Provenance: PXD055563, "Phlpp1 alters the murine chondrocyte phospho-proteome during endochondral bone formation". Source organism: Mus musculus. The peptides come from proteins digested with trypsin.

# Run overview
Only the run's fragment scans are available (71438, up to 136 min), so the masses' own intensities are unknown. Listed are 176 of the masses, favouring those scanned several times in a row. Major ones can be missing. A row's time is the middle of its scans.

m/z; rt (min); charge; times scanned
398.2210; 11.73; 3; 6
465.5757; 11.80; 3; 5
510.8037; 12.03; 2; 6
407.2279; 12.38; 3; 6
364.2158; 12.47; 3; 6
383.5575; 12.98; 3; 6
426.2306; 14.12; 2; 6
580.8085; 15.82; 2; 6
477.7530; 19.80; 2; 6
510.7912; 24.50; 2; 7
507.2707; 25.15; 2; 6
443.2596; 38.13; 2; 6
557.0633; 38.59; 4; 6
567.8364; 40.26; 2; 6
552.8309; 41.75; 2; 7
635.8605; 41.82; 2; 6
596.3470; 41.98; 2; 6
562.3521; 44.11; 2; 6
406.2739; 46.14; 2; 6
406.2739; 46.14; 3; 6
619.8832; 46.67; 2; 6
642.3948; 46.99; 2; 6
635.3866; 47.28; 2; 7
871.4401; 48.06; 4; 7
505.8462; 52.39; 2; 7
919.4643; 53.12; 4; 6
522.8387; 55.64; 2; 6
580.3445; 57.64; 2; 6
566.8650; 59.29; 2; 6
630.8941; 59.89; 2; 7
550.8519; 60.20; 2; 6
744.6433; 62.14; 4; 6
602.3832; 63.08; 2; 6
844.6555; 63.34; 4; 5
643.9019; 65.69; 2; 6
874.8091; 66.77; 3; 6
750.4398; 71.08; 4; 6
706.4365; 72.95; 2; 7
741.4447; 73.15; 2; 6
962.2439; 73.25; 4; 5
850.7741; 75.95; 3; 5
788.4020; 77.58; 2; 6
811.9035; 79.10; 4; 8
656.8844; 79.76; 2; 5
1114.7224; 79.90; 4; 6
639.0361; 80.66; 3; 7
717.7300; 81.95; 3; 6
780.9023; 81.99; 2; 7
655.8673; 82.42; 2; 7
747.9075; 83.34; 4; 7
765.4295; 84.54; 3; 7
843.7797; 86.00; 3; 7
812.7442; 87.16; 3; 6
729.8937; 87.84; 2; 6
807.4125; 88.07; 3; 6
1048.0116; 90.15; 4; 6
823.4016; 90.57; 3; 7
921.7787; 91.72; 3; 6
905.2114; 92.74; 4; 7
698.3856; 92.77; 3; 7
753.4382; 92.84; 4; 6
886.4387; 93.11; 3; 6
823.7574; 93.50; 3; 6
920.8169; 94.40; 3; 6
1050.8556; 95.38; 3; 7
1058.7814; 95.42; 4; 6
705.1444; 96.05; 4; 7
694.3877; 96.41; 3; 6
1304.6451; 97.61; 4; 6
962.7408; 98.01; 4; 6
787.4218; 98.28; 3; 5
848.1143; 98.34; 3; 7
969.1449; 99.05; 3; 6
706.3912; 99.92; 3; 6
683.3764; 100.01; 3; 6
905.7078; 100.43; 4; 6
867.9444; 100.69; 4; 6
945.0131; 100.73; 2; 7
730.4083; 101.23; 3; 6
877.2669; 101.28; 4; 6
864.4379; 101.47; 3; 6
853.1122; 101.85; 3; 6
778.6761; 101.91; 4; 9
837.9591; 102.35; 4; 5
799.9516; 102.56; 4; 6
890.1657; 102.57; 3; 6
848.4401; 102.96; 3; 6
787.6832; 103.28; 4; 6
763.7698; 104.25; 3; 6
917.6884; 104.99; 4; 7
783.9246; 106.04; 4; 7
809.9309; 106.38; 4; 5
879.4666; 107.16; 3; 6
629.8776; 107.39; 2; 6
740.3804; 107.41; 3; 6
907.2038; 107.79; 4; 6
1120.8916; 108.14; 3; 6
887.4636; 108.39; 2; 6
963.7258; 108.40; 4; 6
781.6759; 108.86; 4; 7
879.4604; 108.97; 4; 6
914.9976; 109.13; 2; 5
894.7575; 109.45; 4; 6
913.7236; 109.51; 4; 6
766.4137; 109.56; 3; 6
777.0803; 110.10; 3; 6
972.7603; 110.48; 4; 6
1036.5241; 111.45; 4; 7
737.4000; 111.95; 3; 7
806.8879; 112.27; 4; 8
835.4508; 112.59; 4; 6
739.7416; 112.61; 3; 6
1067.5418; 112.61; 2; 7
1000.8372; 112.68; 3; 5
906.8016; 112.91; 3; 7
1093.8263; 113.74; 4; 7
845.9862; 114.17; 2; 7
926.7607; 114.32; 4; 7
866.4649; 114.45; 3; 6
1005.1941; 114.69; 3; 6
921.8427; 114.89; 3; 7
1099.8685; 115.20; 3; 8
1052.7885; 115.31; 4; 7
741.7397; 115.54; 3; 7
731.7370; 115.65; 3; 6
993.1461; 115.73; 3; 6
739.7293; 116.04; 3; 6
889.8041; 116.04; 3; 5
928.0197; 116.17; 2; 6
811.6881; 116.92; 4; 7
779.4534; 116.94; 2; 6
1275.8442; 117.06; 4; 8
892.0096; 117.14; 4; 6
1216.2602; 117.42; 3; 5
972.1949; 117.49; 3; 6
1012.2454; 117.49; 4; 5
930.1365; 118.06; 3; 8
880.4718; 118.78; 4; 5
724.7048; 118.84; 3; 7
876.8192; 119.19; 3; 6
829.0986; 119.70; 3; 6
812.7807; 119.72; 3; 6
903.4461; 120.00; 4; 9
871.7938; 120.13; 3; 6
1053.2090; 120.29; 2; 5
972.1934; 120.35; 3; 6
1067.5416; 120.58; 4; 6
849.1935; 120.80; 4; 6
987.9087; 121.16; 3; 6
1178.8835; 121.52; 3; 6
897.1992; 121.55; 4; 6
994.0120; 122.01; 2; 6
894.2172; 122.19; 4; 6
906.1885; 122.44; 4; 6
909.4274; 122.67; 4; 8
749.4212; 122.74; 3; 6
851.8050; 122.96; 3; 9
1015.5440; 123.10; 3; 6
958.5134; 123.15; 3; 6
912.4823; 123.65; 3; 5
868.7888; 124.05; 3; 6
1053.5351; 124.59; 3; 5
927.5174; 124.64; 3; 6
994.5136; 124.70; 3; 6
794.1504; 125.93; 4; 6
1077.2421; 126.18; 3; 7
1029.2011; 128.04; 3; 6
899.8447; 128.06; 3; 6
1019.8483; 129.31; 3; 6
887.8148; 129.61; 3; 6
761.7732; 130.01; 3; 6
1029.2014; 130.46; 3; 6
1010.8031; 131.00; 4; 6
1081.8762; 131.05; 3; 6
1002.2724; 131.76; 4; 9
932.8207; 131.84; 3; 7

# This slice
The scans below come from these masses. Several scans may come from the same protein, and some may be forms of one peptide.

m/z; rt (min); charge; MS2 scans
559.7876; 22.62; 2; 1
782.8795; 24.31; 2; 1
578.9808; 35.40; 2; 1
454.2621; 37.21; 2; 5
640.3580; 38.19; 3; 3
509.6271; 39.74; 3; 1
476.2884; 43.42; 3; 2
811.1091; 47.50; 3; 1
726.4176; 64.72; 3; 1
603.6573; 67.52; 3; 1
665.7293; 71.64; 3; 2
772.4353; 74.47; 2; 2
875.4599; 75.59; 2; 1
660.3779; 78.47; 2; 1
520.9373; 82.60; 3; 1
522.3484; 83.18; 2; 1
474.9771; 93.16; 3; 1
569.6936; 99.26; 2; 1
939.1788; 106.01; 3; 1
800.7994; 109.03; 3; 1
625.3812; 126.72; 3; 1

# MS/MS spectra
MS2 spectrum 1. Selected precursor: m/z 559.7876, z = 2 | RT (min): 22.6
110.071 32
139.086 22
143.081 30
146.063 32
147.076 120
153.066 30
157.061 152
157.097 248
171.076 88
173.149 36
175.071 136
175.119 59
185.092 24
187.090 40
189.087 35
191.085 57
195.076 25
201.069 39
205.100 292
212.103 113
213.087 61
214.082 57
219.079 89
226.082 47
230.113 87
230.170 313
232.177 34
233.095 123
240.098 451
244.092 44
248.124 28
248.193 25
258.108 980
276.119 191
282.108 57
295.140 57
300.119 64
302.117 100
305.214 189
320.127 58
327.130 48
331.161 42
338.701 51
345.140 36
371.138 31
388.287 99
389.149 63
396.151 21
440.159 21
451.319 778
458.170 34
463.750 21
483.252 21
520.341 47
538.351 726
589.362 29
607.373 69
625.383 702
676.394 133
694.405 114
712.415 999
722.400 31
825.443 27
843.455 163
Putative peptide: SSTMSSSK[TMTpro] [confident, 99%]
Matched peaks: 147.076: a2; 157.061: b2-H2O; 171.076: int ST-H2O; 175.071: b2; 189.087: int ST; 191.085: int MS-CO; 201.069: int MS-H2O; 205.100: int TM-CO; 219.079: int MS; 233.095: int TM; 248.124: a3; 258.108: b3-H2O; 276.119: b3; 302.117: int STM-H2O; 305.214: tag ion; 320.127: int STM; 389.149: b4-H2O; 451.319: y1; 463.750: y6-H2O^2; 520.341: y2-H2O; 538.351: y2; 607.373: y3-H2O; 625.383: y3; 694.405: y4-H2O; 712.415: y4; 825.443: y5-H2O; 843.455: y5

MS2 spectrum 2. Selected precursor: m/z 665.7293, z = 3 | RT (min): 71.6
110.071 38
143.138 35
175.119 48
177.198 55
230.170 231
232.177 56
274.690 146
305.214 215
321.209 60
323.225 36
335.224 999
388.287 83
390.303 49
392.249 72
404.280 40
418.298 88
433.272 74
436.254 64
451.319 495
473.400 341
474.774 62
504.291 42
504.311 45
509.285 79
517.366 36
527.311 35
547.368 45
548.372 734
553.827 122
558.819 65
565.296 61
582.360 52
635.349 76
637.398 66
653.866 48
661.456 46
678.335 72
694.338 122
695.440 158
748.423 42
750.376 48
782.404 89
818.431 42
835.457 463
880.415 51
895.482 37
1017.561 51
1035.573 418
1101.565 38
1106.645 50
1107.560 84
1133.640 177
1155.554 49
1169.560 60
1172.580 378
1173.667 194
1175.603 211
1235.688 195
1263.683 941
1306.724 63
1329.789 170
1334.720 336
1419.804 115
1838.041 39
Putative peptide: [TMTpro]-RGTTDLSVEALPK[TMTpro] [confident, 99%]
Matched peaks: 274.690: y2^2; 305.214: tag ion; 451.319: y1; 474.774: b6^2; 509.285: b7-H2O^2; 548.372: y2; 558.819: b8-H2O^2; 661.456: y3; 818.431: b5-NH3; 835.457: b5; 1017.561: b7-H2O; 1035.573: b7; 1235.688: a9; 1263.683: b9; 1306.724: a10; 1334.720: b10

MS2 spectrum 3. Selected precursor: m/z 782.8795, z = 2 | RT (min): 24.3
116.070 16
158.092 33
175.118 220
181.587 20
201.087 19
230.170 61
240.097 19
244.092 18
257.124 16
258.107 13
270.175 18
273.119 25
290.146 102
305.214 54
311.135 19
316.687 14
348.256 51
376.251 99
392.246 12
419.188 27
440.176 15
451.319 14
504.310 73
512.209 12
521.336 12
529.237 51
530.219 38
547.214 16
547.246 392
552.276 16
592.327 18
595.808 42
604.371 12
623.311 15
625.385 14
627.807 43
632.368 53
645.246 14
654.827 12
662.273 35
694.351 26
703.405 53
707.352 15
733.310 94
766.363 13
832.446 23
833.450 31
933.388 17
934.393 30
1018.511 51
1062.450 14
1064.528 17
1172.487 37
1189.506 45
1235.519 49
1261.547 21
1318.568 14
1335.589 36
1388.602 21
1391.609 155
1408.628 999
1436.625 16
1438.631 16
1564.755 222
Putative peptide: [TMTpro]-AQQAEADQEDR [confident, 99%]
Matched peaks: 158.092: y1-NH3; 175.118: y1; 201.087: int AE; 240.097: int QE-H2O; 244.092: int DQ; 257.124: int QQ; 258.107: int QE; 273.119: y2-NH3; 290.146: y2; 305.214: tag ion; 348.256: a1; 376.251: b1; 419.188: y3; 504.310: b2; 529.237: y4-H2O; 530.219: y4-NH3; 547.246: y4; 604.371: a3; 632.368: b3; 645.246: y5-NH3; 662.273: y5; 703.405: b4; 733.310: y6; 832.446: b5; 933.388: y8; 1018.511: b7; 1172.487: y10-NH3; 1189.506: y10; 1564.755: prec

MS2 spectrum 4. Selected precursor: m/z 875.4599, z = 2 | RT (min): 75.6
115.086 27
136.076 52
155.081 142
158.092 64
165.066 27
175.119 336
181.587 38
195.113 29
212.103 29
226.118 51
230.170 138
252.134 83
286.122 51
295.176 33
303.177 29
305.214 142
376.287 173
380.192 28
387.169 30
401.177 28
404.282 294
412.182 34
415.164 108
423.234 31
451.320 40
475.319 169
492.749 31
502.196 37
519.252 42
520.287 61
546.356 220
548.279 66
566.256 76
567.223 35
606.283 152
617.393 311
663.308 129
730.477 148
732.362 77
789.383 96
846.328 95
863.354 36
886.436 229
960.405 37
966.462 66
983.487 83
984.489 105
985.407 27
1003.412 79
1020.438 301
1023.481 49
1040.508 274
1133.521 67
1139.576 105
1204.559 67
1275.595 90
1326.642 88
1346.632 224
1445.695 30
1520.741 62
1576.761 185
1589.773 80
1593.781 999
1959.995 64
Putative peptide: [TMTpro]-VAAALPGMESTQDR [confident, 99%]
Matched peaks: 158.092: y1-NH3; 175.119: y1; 286.122: int PGM; 305.214: tag ion; 376.287: a1; 401.177: y3-NH3; 404.282: b1; 415.164: int PGME; 475.319: b2; 502.196: int PGMES; 519.252: y4; 546.356: b3; 606.283: y5; 617.393: b4; 730.477: b5; 1003.412: y9-NH3; 1020.438: y9; 1133.521: y10; 1204.559: y11; 1275.595: y12; 1346.632: y13

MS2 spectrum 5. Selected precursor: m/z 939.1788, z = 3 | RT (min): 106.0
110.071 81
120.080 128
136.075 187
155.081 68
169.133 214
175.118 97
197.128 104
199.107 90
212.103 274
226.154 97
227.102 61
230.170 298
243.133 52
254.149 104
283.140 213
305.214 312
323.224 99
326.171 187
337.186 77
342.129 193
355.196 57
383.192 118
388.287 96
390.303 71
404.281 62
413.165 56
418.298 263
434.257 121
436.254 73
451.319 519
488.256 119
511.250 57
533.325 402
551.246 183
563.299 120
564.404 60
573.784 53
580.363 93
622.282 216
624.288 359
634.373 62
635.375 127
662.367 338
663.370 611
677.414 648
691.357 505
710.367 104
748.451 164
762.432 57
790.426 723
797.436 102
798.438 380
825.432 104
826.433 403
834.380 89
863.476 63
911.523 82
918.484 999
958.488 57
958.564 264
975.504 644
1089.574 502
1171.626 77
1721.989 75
Putative peptide: [TMTpro]-EEQVQGPVELLSIPEDAPEK[TMTpro] [confident, 99%]
Matched peaks: 155.081: int GP; 169.133: int PV-CO; 197.128: int PV; 199.107: int PE-CO; 227.102: int PE; 243.133: int EL; 254.149: int GPV; 283.140: int QGP; 305.214: tag ion; 326.171: int PVE; 342.129: int PED; 383.192: int GPVE; 413.165: int PEDA; 434.257: b1; 451.319: y1; 488.256: y6-NH3^2; 563.299: b2; 580.363: y2; 677.414: y3; 691.357: b3; 748.451: y4; 762.432: a4; 790.426: b4; 863.476: y5; 918.484: b5; 975.504: b6; 1089.574: y7; 1171.626: b8

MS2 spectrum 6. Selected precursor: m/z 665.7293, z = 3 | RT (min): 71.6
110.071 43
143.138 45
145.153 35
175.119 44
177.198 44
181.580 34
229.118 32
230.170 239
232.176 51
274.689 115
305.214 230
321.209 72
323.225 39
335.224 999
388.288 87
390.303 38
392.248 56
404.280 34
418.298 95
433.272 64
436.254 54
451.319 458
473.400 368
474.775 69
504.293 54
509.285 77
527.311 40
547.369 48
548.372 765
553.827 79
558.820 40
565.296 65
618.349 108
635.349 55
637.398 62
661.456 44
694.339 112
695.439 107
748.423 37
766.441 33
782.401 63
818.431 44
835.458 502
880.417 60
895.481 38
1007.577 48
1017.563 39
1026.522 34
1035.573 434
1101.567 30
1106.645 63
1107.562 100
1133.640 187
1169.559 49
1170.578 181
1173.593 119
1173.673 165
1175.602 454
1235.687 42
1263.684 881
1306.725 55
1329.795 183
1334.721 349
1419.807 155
The same precursor as scan 2 and at about the same time. Recurring here: scan 2's b6^2, b7, b9, b10, y1, y2, y2^2 and y3.
Putative peptide: [TMTpro]-RGTTDLSVEALPK[TMTpro] [confident, 99%]
Matched peaks: 229.118: int DL; 274.689: y2^2; 305.214: tag ion; 451.319: y1; 474.775: b6^2; 509.285: b7-H2O^2; 548.372: y2; 558.820: b8-H2O^2; 661.456: y3; 818.431: b5-NH3; 835.458: b5; 1007.577: a7; 1017.563: b7-H2O; 1035.573: b7; 1235.687: a9; 1263.684: b9; 1306.725: a10; 1334.721: b10

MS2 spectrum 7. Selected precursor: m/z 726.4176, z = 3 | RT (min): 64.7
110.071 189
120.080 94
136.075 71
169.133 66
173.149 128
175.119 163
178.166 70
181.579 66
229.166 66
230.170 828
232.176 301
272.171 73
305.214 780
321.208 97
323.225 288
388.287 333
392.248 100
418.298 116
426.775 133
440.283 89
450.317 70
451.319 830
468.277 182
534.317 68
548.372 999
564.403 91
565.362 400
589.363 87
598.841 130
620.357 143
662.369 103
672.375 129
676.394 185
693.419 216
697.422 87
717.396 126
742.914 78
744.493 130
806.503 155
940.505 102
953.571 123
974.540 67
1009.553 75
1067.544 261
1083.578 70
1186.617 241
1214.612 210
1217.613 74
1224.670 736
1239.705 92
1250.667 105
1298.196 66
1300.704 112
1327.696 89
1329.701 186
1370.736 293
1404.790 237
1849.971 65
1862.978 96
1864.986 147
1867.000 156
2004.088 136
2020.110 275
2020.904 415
Putative peptide: [TMTpro]-K[TMTpro]DNEEFLQNK[TMTpro] [confident, 99%]
Matched peaks: 120.080: immonium F; 305.214: tag ion; 426.775: b2^2; 451.319: y1; 565.362: y2; 676.394: y3-NH3; 693.419: y3; 742.914: b7^2; 806.503: y4; 953.571: y5; 1224.670: b5

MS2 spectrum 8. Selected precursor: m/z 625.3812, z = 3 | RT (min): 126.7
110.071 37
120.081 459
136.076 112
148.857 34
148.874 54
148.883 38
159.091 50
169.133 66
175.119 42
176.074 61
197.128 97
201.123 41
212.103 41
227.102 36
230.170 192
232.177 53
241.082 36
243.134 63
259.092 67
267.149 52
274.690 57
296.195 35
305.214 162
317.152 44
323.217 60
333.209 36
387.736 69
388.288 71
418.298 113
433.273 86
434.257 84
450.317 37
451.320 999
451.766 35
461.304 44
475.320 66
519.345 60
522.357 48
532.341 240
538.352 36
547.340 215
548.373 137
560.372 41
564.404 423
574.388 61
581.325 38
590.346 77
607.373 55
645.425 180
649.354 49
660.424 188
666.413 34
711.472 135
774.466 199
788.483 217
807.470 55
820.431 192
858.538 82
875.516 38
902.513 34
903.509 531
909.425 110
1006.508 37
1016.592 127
Putative peptide: [TMTpro]-QVLEEIFFLK[TMTpro] [confident, 99%]
Matched peaks: 120.081: immonium F; 241.082: int EE-H2O; 243.134: int LE; 259.092: int EE; 305.214: tag ion; 433.273: b1; 451.320: y1; 532.341: b2; 564.404: y2; 645.425: b3; 711.472: y3; 774.466: b4; 858.538: y4; 875.516: a5; 903.509: b5; 1016.592: b6

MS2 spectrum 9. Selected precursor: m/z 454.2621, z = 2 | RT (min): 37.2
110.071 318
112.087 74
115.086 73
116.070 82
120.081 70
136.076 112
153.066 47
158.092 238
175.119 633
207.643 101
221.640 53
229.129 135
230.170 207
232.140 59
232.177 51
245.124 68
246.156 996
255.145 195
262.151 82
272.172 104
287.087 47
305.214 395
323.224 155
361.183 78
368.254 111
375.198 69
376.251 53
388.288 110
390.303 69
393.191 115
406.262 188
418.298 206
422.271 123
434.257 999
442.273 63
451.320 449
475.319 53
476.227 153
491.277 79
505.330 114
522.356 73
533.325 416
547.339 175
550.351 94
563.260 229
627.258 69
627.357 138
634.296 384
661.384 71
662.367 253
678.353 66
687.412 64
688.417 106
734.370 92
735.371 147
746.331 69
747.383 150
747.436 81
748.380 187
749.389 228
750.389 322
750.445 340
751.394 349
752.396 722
Putative peptide: unidentified

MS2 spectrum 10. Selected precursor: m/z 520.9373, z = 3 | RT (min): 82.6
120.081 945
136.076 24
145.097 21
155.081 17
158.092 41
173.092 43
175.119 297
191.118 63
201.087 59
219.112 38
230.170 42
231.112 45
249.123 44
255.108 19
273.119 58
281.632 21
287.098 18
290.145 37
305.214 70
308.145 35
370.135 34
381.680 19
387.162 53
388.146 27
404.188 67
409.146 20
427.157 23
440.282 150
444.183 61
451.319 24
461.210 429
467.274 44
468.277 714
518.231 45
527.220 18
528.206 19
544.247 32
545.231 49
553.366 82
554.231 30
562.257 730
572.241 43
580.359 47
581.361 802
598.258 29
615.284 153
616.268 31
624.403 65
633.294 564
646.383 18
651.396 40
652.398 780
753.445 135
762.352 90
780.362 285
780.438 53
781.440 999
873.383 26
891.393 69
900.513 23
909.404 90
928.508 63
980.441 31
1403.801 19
Putative peptide: [TMTpro]-YLAEFATGNDR [confident, 99%]
Matched peaks: 120.081: immonium F; 136.076: immonium Y; 145.097: int AT-CO; 155.081: int AT-H2O; 158.092: y1-NH3; 173.092: int AT; 175.119: y1; 191.118: int FA-CO; 201.087: int AE; 219.112: int FA; 273.119: y2-NH3; 281.632: y5^2; 287.098: int GND; 290.145: y2; 305.214: tag ion; 308.145: y6-H2O^2; 381.680: y7-H2O^2; 387.162: y3-NH3; 388.146: int TGND; 404.188: y3; 440.282: a1; 444.183: y4-NH3; 461.210: y4; 468.277: b1; 544.247: y5-H2O; 545.231: y5-NH3; 553.366: a2; 562.257: y5; 581.361: b2; 615.284: y6-H2O; 616.268: y6-NH3; 624.403: a3; 633.294: y6; 652.398: b3; 753.445: a4; 762.352: y7-H2O; 780.362: y7; 781.440: b4; 891.393: y8-H2O; 900.513: a5; 909.404: y8; 928.508: b5; 980.441: y9

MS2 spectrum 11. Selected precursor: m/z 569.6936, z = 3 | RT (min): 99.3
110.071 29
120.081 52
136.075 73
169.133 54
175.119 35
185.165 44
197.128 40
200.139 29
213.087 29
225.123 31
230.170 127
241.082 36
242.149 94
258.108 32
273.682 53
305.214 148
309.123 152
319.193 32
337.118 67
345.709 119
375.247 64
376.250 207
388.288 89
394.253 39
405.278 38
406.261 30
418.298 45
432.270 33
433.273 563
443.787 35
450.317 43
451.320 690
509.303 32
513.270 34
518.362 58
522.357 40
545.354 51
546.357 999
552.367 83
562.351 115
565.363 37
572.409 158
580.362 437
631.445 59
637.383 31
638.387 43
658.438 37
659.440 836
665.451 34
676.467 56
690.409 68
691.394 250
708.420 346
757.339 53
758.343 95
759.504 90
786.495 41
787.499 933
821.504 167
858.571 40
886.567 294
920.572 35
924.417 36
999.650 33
Putative peptide: [TMTpro]-QLLQVIQEK[TMTpro] [confident, 99%]
Matched peaks: 242.149: int LQ; 258.108: int QE; 305.214: tag ion; 345.709: y3-H2O^2; 405.278: a1; 433.273: b1; 451.320: y1; 518.362: a2; 546.357: b2; 562.351: y2-H2O; 580.362: y2; 631.445: a3; 659.440: b3; 690.409: y3-H2O; 691.394: y3-NH3; 708.420: y3; 759.504: a4; 787.499: b4; 821.504: y4; 858.571: a5; 886.567: b5; 920.572: y5; 999.650: b6

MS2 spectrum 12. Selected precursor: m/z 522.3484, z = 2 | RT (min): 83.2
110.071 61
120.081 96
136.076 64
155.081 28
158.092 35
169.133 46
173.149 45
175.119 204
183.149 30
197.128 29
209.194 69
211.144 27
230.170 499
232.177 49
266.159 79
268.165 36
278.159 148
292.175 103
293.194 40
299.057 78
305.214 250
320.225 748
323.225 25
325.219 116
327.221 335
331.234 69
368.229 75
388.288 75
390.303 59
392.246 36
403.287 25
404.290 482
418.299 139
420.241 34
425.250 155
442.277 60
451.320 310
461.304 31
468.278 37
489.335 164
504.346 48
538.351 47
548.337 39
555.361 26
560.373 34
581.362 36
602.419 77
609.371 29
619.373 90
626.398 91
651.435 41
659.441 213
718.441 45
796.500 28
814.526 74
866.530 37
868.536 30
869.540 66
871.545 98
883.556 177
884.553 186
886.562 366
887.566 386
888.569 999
Putative peptide: [TMTpro]-IAIGPLR [probable, 95%]
Matched peaks: 158.092: y1-NH3; 175.119: y1; 305.214: tag ion; 368.229: y3-NH3; 390.303: a1; 418.299: b1; 425.250: y4-NH3; 442.277: y4; 489.335: b2; 555.361: y5; 602.419: b3; 609.371: y6-NH3; 626.398: y6; 659.441: b4

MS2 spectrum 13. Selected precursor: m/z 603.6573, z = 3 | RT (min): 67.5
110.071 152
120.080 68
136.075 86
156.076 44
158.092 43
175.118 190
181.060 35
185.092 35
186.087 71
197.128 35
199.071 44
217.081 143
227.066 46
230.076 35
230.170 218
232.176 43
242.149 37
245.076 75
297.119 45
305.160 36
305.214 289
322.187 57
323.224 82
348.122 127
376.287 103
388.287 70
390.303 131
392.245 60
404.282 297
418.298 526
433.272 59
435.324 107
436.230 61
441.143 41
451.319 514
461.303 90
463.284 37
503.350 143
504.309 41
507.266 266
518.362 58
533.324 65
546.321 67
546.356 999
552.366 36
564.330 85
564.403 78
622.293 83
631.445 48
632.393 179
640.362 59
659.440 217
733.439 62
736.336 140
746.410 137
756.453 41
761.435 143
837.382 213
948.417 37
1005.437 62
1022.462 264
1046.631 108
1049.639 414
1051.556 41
Putative peptide: [TMTpro]-LQIQGQTNDANFR [confident, 99%]
Matched peaks: 120.080: immonium F; 158.092: y1-NH3; 175.118: y1; 186.087: int QG; 230.076: int ND; 242.149: int QI; 305.160: y2-NH3; 305.214: tag ion; 322.187: y2; 390.303: a1; 418.298: b1; 436.230: y3; 507.266: y4; 518.362: a2; 546.356: b2; 622.293: y5; 631.445: a3; 659.440: b3; 736.336: y6; 837.382: y7; 948.417: y8-NH3; 1005.437: y9-NH3; 1022.462: y9

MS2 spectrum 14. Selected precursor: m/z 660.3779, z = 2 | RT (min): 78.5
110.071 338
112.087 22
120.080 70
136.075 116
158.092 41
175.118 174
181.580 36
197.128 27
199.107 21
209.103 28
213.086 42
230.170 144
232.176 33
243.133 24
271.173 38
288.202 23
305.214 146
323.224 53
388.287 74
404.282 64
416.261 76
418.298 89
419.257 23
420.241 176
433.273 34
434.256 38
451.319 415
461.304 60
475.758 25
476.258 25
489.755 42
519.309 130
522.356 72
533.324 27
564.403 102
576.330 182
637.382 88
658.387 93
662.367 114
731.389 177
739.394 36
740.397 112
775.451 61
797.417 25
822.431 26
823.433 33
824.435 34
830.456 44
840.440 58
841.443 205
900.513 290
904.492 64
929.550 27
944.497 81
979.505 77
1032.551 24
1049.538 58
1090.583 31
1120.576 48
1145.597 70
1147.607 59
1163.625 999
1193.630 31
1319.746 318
Putative peptide: [TMTpro]-DLELEQLR [confident, 99%]
Matched peaks: 112.087: immonium R-NH3; 158.092: y1-NH3; 175.118: y1; 271.173: y2-NH3; 288.202: y2; 305.214: tag ion; 416.261: y3; 420.241: b1; 533.324: b2; 658.387: y5; 662.367: b3; 775.451: b4; 900.513: y7; 904.492: b5; 1032.551: b6; 1319.746: prec

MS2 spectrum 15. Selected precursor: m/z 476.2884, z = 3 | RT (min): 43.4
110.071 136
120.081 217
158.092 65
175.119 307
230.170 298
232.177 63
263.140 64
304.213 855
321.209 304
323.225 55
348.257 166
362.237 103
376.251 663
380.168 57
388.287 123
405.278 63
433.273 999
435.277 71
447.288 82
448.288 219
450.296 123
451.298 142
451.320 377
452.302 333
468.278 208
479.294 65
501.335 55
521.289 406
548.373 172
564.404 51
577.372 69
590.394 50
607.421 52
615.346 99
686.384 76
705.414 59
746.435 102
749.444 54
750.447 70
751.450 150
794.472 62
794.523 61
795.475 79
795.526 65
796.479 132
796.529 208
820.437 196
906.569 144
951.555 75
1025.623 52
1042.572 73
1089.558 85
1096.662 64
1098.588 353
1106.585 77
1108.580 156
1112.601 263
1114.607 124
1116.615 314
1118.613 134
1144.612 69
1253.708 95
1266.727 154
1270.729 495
Putative peptide: [TMTpro]-TDLADK[TMTpro]R [unlikely, 35%]
Matched peaks: 158.092: y1-NH3; 175.119: y1; 304.213: y2^2; 521.289: b2; 590.394: y2-NH3; 607.421: y2; 705.414: b4; 820.437: b5; 906.569: y5

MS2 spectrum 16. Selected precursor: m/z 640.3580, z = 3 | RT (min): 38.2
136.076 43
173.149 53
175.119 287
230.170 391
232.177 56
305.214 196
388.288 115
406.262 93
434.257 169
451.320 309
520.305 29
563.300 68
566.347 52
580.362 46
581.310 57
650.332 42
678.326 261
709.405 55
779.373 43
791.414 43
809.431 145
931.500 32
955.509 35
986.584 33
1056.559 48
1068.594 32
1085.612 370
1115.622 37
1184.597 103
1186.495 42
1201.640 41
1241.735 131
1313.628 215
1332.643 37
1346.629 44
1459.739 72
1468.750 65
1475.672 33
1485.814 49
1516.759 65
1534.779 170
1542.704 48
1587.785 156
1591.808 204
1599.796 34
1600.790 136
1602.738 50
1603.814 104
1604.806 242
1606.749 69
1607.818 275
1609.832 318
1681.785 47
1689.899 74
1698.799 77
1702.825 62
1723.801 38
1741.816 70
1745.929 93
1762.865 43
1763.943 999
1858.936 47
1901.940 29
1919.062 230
Putative peptide: [TMTpro]-EEN[Deamidated]K[TMTpro]GGEDK[TMTpro] [confident, 98%]
Matched peaks: 305.214: tag ion; 406.262: a1; 434.257: b1; 451.320: y1; 563.300: b2; 566.347: y2; 650.332: a3; 678.326: b3; 809.431: y5; 1241.735: y6; 1468.750: b8; 1485.814: y8; 1919.062: prec

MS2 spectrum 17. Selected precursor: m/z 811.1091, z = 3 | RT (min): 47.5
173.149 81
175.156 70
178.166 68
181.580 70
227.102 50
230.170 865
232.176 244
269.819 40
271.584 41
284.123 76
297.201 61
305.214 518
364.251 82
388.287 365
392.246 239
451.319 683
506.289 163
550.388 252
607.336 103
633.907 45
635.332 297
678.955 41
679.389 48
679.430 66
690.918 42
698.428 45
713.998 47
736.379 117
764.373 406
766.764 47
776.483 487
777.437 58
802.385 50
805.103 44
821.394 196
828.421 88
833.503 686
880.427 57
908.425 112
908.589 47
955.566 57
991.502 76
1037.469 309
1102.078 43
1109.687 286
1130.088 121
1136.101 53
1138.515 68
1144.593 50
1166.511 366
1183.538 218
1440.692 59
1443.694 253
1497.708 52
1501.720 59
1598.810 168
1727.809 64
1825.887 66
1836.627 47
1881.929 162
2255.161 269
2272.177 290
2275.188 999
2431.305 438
Putative peptide: [TMTpro]-SNEEGSEEK[TMTpro]GPEVK[TMTpro] [confident, 99%]
Matched peaks: 227.102: int PE; 284.123: int GPE; 305.214: tag ion; 364.251: a1; 392.246: b1; 451.319: y1; 506.289: b2; 550.388: y2; 607.336: a3; 635.332: b3; 679.430: y3; 736.379: a4; 764.373: b4; 776.483: y4; 805.103: prec-H2O^3; 821.394: b5; 828.421: b10^2; 833.503: y5; 880.427: a6; 908.425: b6; 1037.469: b7; 1138.515: a8; 1166.511: b8; 1598.810: b9; 1881.929: b12; 2431.305: prec

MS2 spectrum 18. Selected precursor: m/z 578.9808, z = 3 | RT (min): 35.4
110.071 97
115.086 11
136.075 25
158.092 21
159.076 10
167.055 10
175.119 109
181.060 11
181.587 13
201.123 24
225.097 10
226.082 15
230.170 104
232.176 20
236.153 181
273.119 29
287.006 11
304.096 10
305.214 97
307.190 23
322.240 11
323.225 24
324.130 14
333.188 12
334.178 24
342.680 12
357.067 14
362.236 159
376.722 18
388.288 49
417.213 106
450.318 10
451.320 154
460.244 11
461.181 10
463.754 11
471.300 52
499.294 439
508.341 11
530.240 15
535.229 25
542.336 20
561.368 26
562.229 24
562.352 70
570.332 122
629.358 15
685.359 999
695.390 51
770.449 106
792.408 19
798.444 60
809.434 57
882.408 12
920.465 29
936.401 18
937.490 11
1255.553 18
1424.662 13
Putative peptide: [TMTpro]-GHADIQNDEK[TMTpro] [confident, 99%]
Matched peaks: 110.071: immonium H; 305.214: tag ion; 324.130: int HAD; 334.178: b4-H2O^2; 362.236: b1; 451.320: y1; 460.244: y5-H2O^2; 463.754: b6^2; 471.300: a2; 499.294: b2; 542.336: a3; 562.352: y2-H2O; 570.332: b3; 685.359: b4; 695.390: y3; 770.449: a5; 792.408: y4-NH3; 798.444: b5; 809.434: y4; 920.465: y5-NH3; 937.490: y5

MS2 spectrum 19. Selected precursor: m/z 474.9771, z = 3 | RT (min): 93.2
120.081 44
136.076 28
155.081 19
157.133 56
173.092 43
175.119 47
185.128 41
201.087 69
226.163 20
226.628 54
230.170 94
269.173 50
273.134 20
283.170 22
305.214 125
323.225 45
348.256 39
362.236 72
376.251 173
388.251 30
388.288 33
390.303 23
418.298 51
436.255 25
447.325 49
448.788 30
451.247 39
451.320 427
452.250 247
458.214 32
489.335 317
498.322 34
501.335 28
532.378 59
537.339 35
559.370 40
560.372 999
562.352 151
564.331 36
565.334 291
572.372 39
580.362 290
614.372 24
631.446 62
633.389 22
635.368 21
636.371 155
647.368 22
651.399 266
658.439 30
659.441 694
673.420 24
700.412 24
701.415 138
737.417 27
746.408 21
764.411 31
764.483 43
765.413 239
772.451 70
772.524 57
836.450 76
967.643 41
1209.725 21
Putative peptide: [TMTpro]-ALAVLAEK[TMTpro] [confident, 99%]
Matched peaks: 157.133: int LA-CO; 173.092: int AE-CO; 185.128: int LA; 201.087: int AE; 226.163: y1^2; 305.214: tag ion; 348.256: a1; 376.251: b1; 451.320: y1; 489.335: b2; 532.378: a3; 560.372: b3; 562.352: y2-H2O; 580.362: y2; 631.446: a4; 633.389: y3-H2O; 651.399: y3; 659.441: b4; 764.483: y4; 772.524: b5

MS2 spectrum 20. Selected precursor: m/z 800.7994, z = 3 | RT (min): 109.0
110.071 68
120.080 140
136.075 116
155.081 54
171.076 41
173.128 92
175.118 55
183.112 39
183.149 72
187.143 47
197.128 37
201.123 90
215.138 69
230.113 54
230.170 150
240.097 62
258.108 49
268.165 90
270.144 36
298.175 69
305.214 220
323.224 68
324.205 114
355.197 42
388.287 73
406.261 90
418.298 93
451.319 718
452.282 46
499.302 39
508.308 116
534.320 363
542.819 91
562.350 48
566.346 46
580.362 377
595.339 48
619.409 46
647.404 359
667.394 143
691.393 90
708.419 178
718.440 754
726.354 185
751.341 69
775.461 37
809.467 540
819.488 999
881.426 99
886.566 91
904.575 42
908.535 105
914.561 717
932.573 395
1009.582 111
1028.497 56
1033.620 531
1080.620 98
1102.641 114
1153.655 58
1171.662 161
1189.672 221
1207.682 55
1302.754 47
Putative peptide: [TMTpro]-TQLATLTSSLATVTQEK[TMTpro] [confident, 99%]
Matched peaks: 173.128: int SL-CO; 183.112: int SL-H2O; 187.143: int TL-CO; 197.128: int TL-H2O; 201.123: int SL; 215.138: int TL; 230.113: int TQ; 240.097: int QE-H2O; 258.108: int QE; 305.214: tag ion; 406.261: b1; 451.319: y1; 534.320: b2; 562.350: y2-H2O; 580.362: y2; 619.409: a3; 647.404: b3; 691.393: y3-NH3; 708.419: y3; 718.440: b4; 809.467: y4; 819.488: b5; 904.575: a6; 908.535: y5; 914.561: b6-H2O; 932.573: b6; 1009.582: y6; 1033.620: b7; 1080.620: y7; 1102.641: b8-H2O; 1189.672: b9-H2O; 1207.682: b9; 1302.754: b10-H2O

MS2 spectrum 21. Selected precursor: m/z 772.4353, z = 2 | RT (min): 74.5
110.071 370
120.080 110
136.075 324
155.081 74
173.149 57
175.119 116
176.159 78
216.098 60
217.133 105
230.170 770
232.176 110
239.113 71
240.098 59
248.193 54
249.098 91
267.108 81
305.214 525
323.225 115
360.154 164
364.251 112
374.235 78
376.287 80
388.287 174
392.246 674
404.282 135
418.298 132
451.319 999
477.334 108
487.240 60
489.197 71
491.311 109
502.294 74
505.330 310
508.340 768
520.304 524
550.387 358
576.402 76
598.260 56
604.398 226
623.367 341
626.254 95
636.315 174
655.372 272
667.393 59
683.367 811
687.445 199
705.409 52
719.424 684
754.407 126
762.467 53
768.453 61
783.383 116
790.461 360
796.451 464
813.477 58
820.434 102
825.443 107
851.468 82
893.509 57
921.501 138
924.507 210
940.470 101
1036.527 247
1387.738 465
Putative peptide: [TMTpro]-VSVDDLC[Carbamidomethyl]K[TMTpro] [likely, 80%]
Matched peaks: 305.214: tag ion; 376.287: a1; 404.282: b1; 451.319: y1; 491.311: b2; 705.409: b4; 820.434: b5; 1036.527: y6-NH3

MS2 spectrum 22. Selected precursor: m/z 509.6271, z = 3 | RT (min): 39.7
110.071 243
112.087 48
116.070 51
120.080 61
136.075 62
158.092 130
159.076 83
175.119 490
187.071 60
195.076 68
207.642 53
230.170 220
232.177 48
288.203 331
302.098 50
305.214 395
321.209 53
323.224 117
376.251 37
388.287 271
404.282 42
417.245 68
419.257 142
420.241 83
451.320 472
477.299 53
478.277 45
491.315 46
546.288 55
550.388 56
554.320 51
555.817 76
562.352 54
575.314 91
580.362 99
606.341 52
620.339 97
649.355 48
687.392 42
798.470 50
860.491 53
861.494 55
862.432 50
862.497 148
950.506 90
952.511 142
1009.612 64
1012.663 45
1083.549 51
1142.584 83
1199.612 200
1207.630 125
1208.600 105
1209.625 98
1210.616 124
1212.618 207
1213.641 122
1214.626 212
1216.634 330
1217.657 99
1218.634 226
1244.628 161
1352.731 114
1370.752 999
Putative peptide: [TMTpro]-DK[TMTpro]EEEIR [confident, 98%]
Matched peaks: 112.087: immonium R-NH3; 158.092: y1-NH3; 175.119: y1; 288.203: y2; 305.214: tag ion; 417.245: y3; 420.241: b1; 546.288: y4; 554.320: y6^2; 555.817: b4^2; 620.339: b5^2

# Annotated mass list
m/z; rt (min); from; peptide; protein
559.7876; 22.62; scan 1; SSTMSSSK[TMTpro]; Esf1
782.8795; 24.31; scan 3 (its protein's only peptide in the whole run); [TMTpro]-AQQAEADQEDR; Aars2 (rests on one peptide)
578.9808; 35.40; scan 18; [TMTpro]-GHADIQNDEK[TMTpro]; Smg1
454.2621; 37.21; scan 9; no label; -
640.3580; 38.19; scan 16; [TMTpro]-EEN[Deamidated]K[TMTpro]GGEDK[TMTpro]; Ywhae
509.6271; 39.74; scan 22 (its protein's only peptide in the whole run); [TMTpro]-DK[TMTpro]EEEIR; Slc9a1 (rests on one peptide)
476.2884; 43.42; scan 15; [TMTpro]-TDLADK[TMTpro]R (only a guess); Rab6a (or a close relative), if the peptide is right
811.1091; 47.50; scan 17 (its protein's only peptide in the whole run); [TMTpro]-SNEEGSEEK[TMTpro]GPEVK[TMTpro]; Sfn (rests on one peptide)
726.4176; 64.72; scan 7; [TMTpro]-K[TMTpro]DNEEFLQNK[TMTpro]; Esf1
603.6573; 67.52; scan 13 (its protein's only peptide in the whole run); [TMTpro]-LQIQGQTNDANFR; Slc25a30 (rests on one peptide)
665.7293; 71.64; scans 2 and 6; [TMTpro]-RGTTDLSVEALPK[TMTpro]; Esf1
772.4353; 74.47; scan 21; [TMTpro]-VSVDDLC[Carbamidomethyl]K[TMTpro] (uncertain); Smg1, if the peptide is right
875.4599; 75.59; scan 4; [TMTpro]-VAAALPGMESTQDR; Rab6a
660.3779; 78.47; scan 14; [TMTpro]-DLELEQLR; Gcc1
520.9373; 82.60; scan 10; [TMTpro]-YLAEFATGNDR; Ywhae
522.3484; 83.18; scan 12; [TMTpro]-IAIGPLR; Smg1
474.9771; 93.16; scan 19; [TMTpro]-ALAVLAEK[TMTpro]; Gcc1
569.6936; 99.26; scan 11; [TMTpro]-QLLQVIQEK[TMTpro]; Esf1
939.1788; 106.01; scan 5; [TMTpro]-EEQVQGPVELLSIPEDAPEK[TMTpro]; Esf1
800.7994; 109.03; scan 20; [TMTpro]-TQLATLTSSLATVTQEK[TMTpro]; Gcc1
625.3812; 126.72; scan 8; [TMTpro]-QVLEEIFFLK[TMTpro]; Smg1

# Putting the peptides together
- Scans 1, 2, 5, 6, 7 and 11: 5 peptides of ESF1 homolog (Esf1, Q3V1V3). These scans cover residues 159-168, 172-184, 200-207, 390-409 and 578-586 of its 845 residues.
- Scans 8, 12 and 18: 3 peptides of Serine/threonine-protein kinase SMG1 (Smg1, Q8BKX6). These scans cover residues 74-83, 1328-1334 and 3013-3022 of its 3658 residues. Scan 21 may belong here too.
- Scans 10 and 16: 2 peptides of 14-3-3 protein epsilon (Ywhae, P62259). These scans cover residues 70-78 and 131-141 of its 255 residues.
- Scans 14, 19 and 20: 3 peptides of GRIP and coiled-coil domain-containing protein 1 (Gcc1, Q9D4H2). These scans cover residues 163-179 and 592-607 of its 778 residues.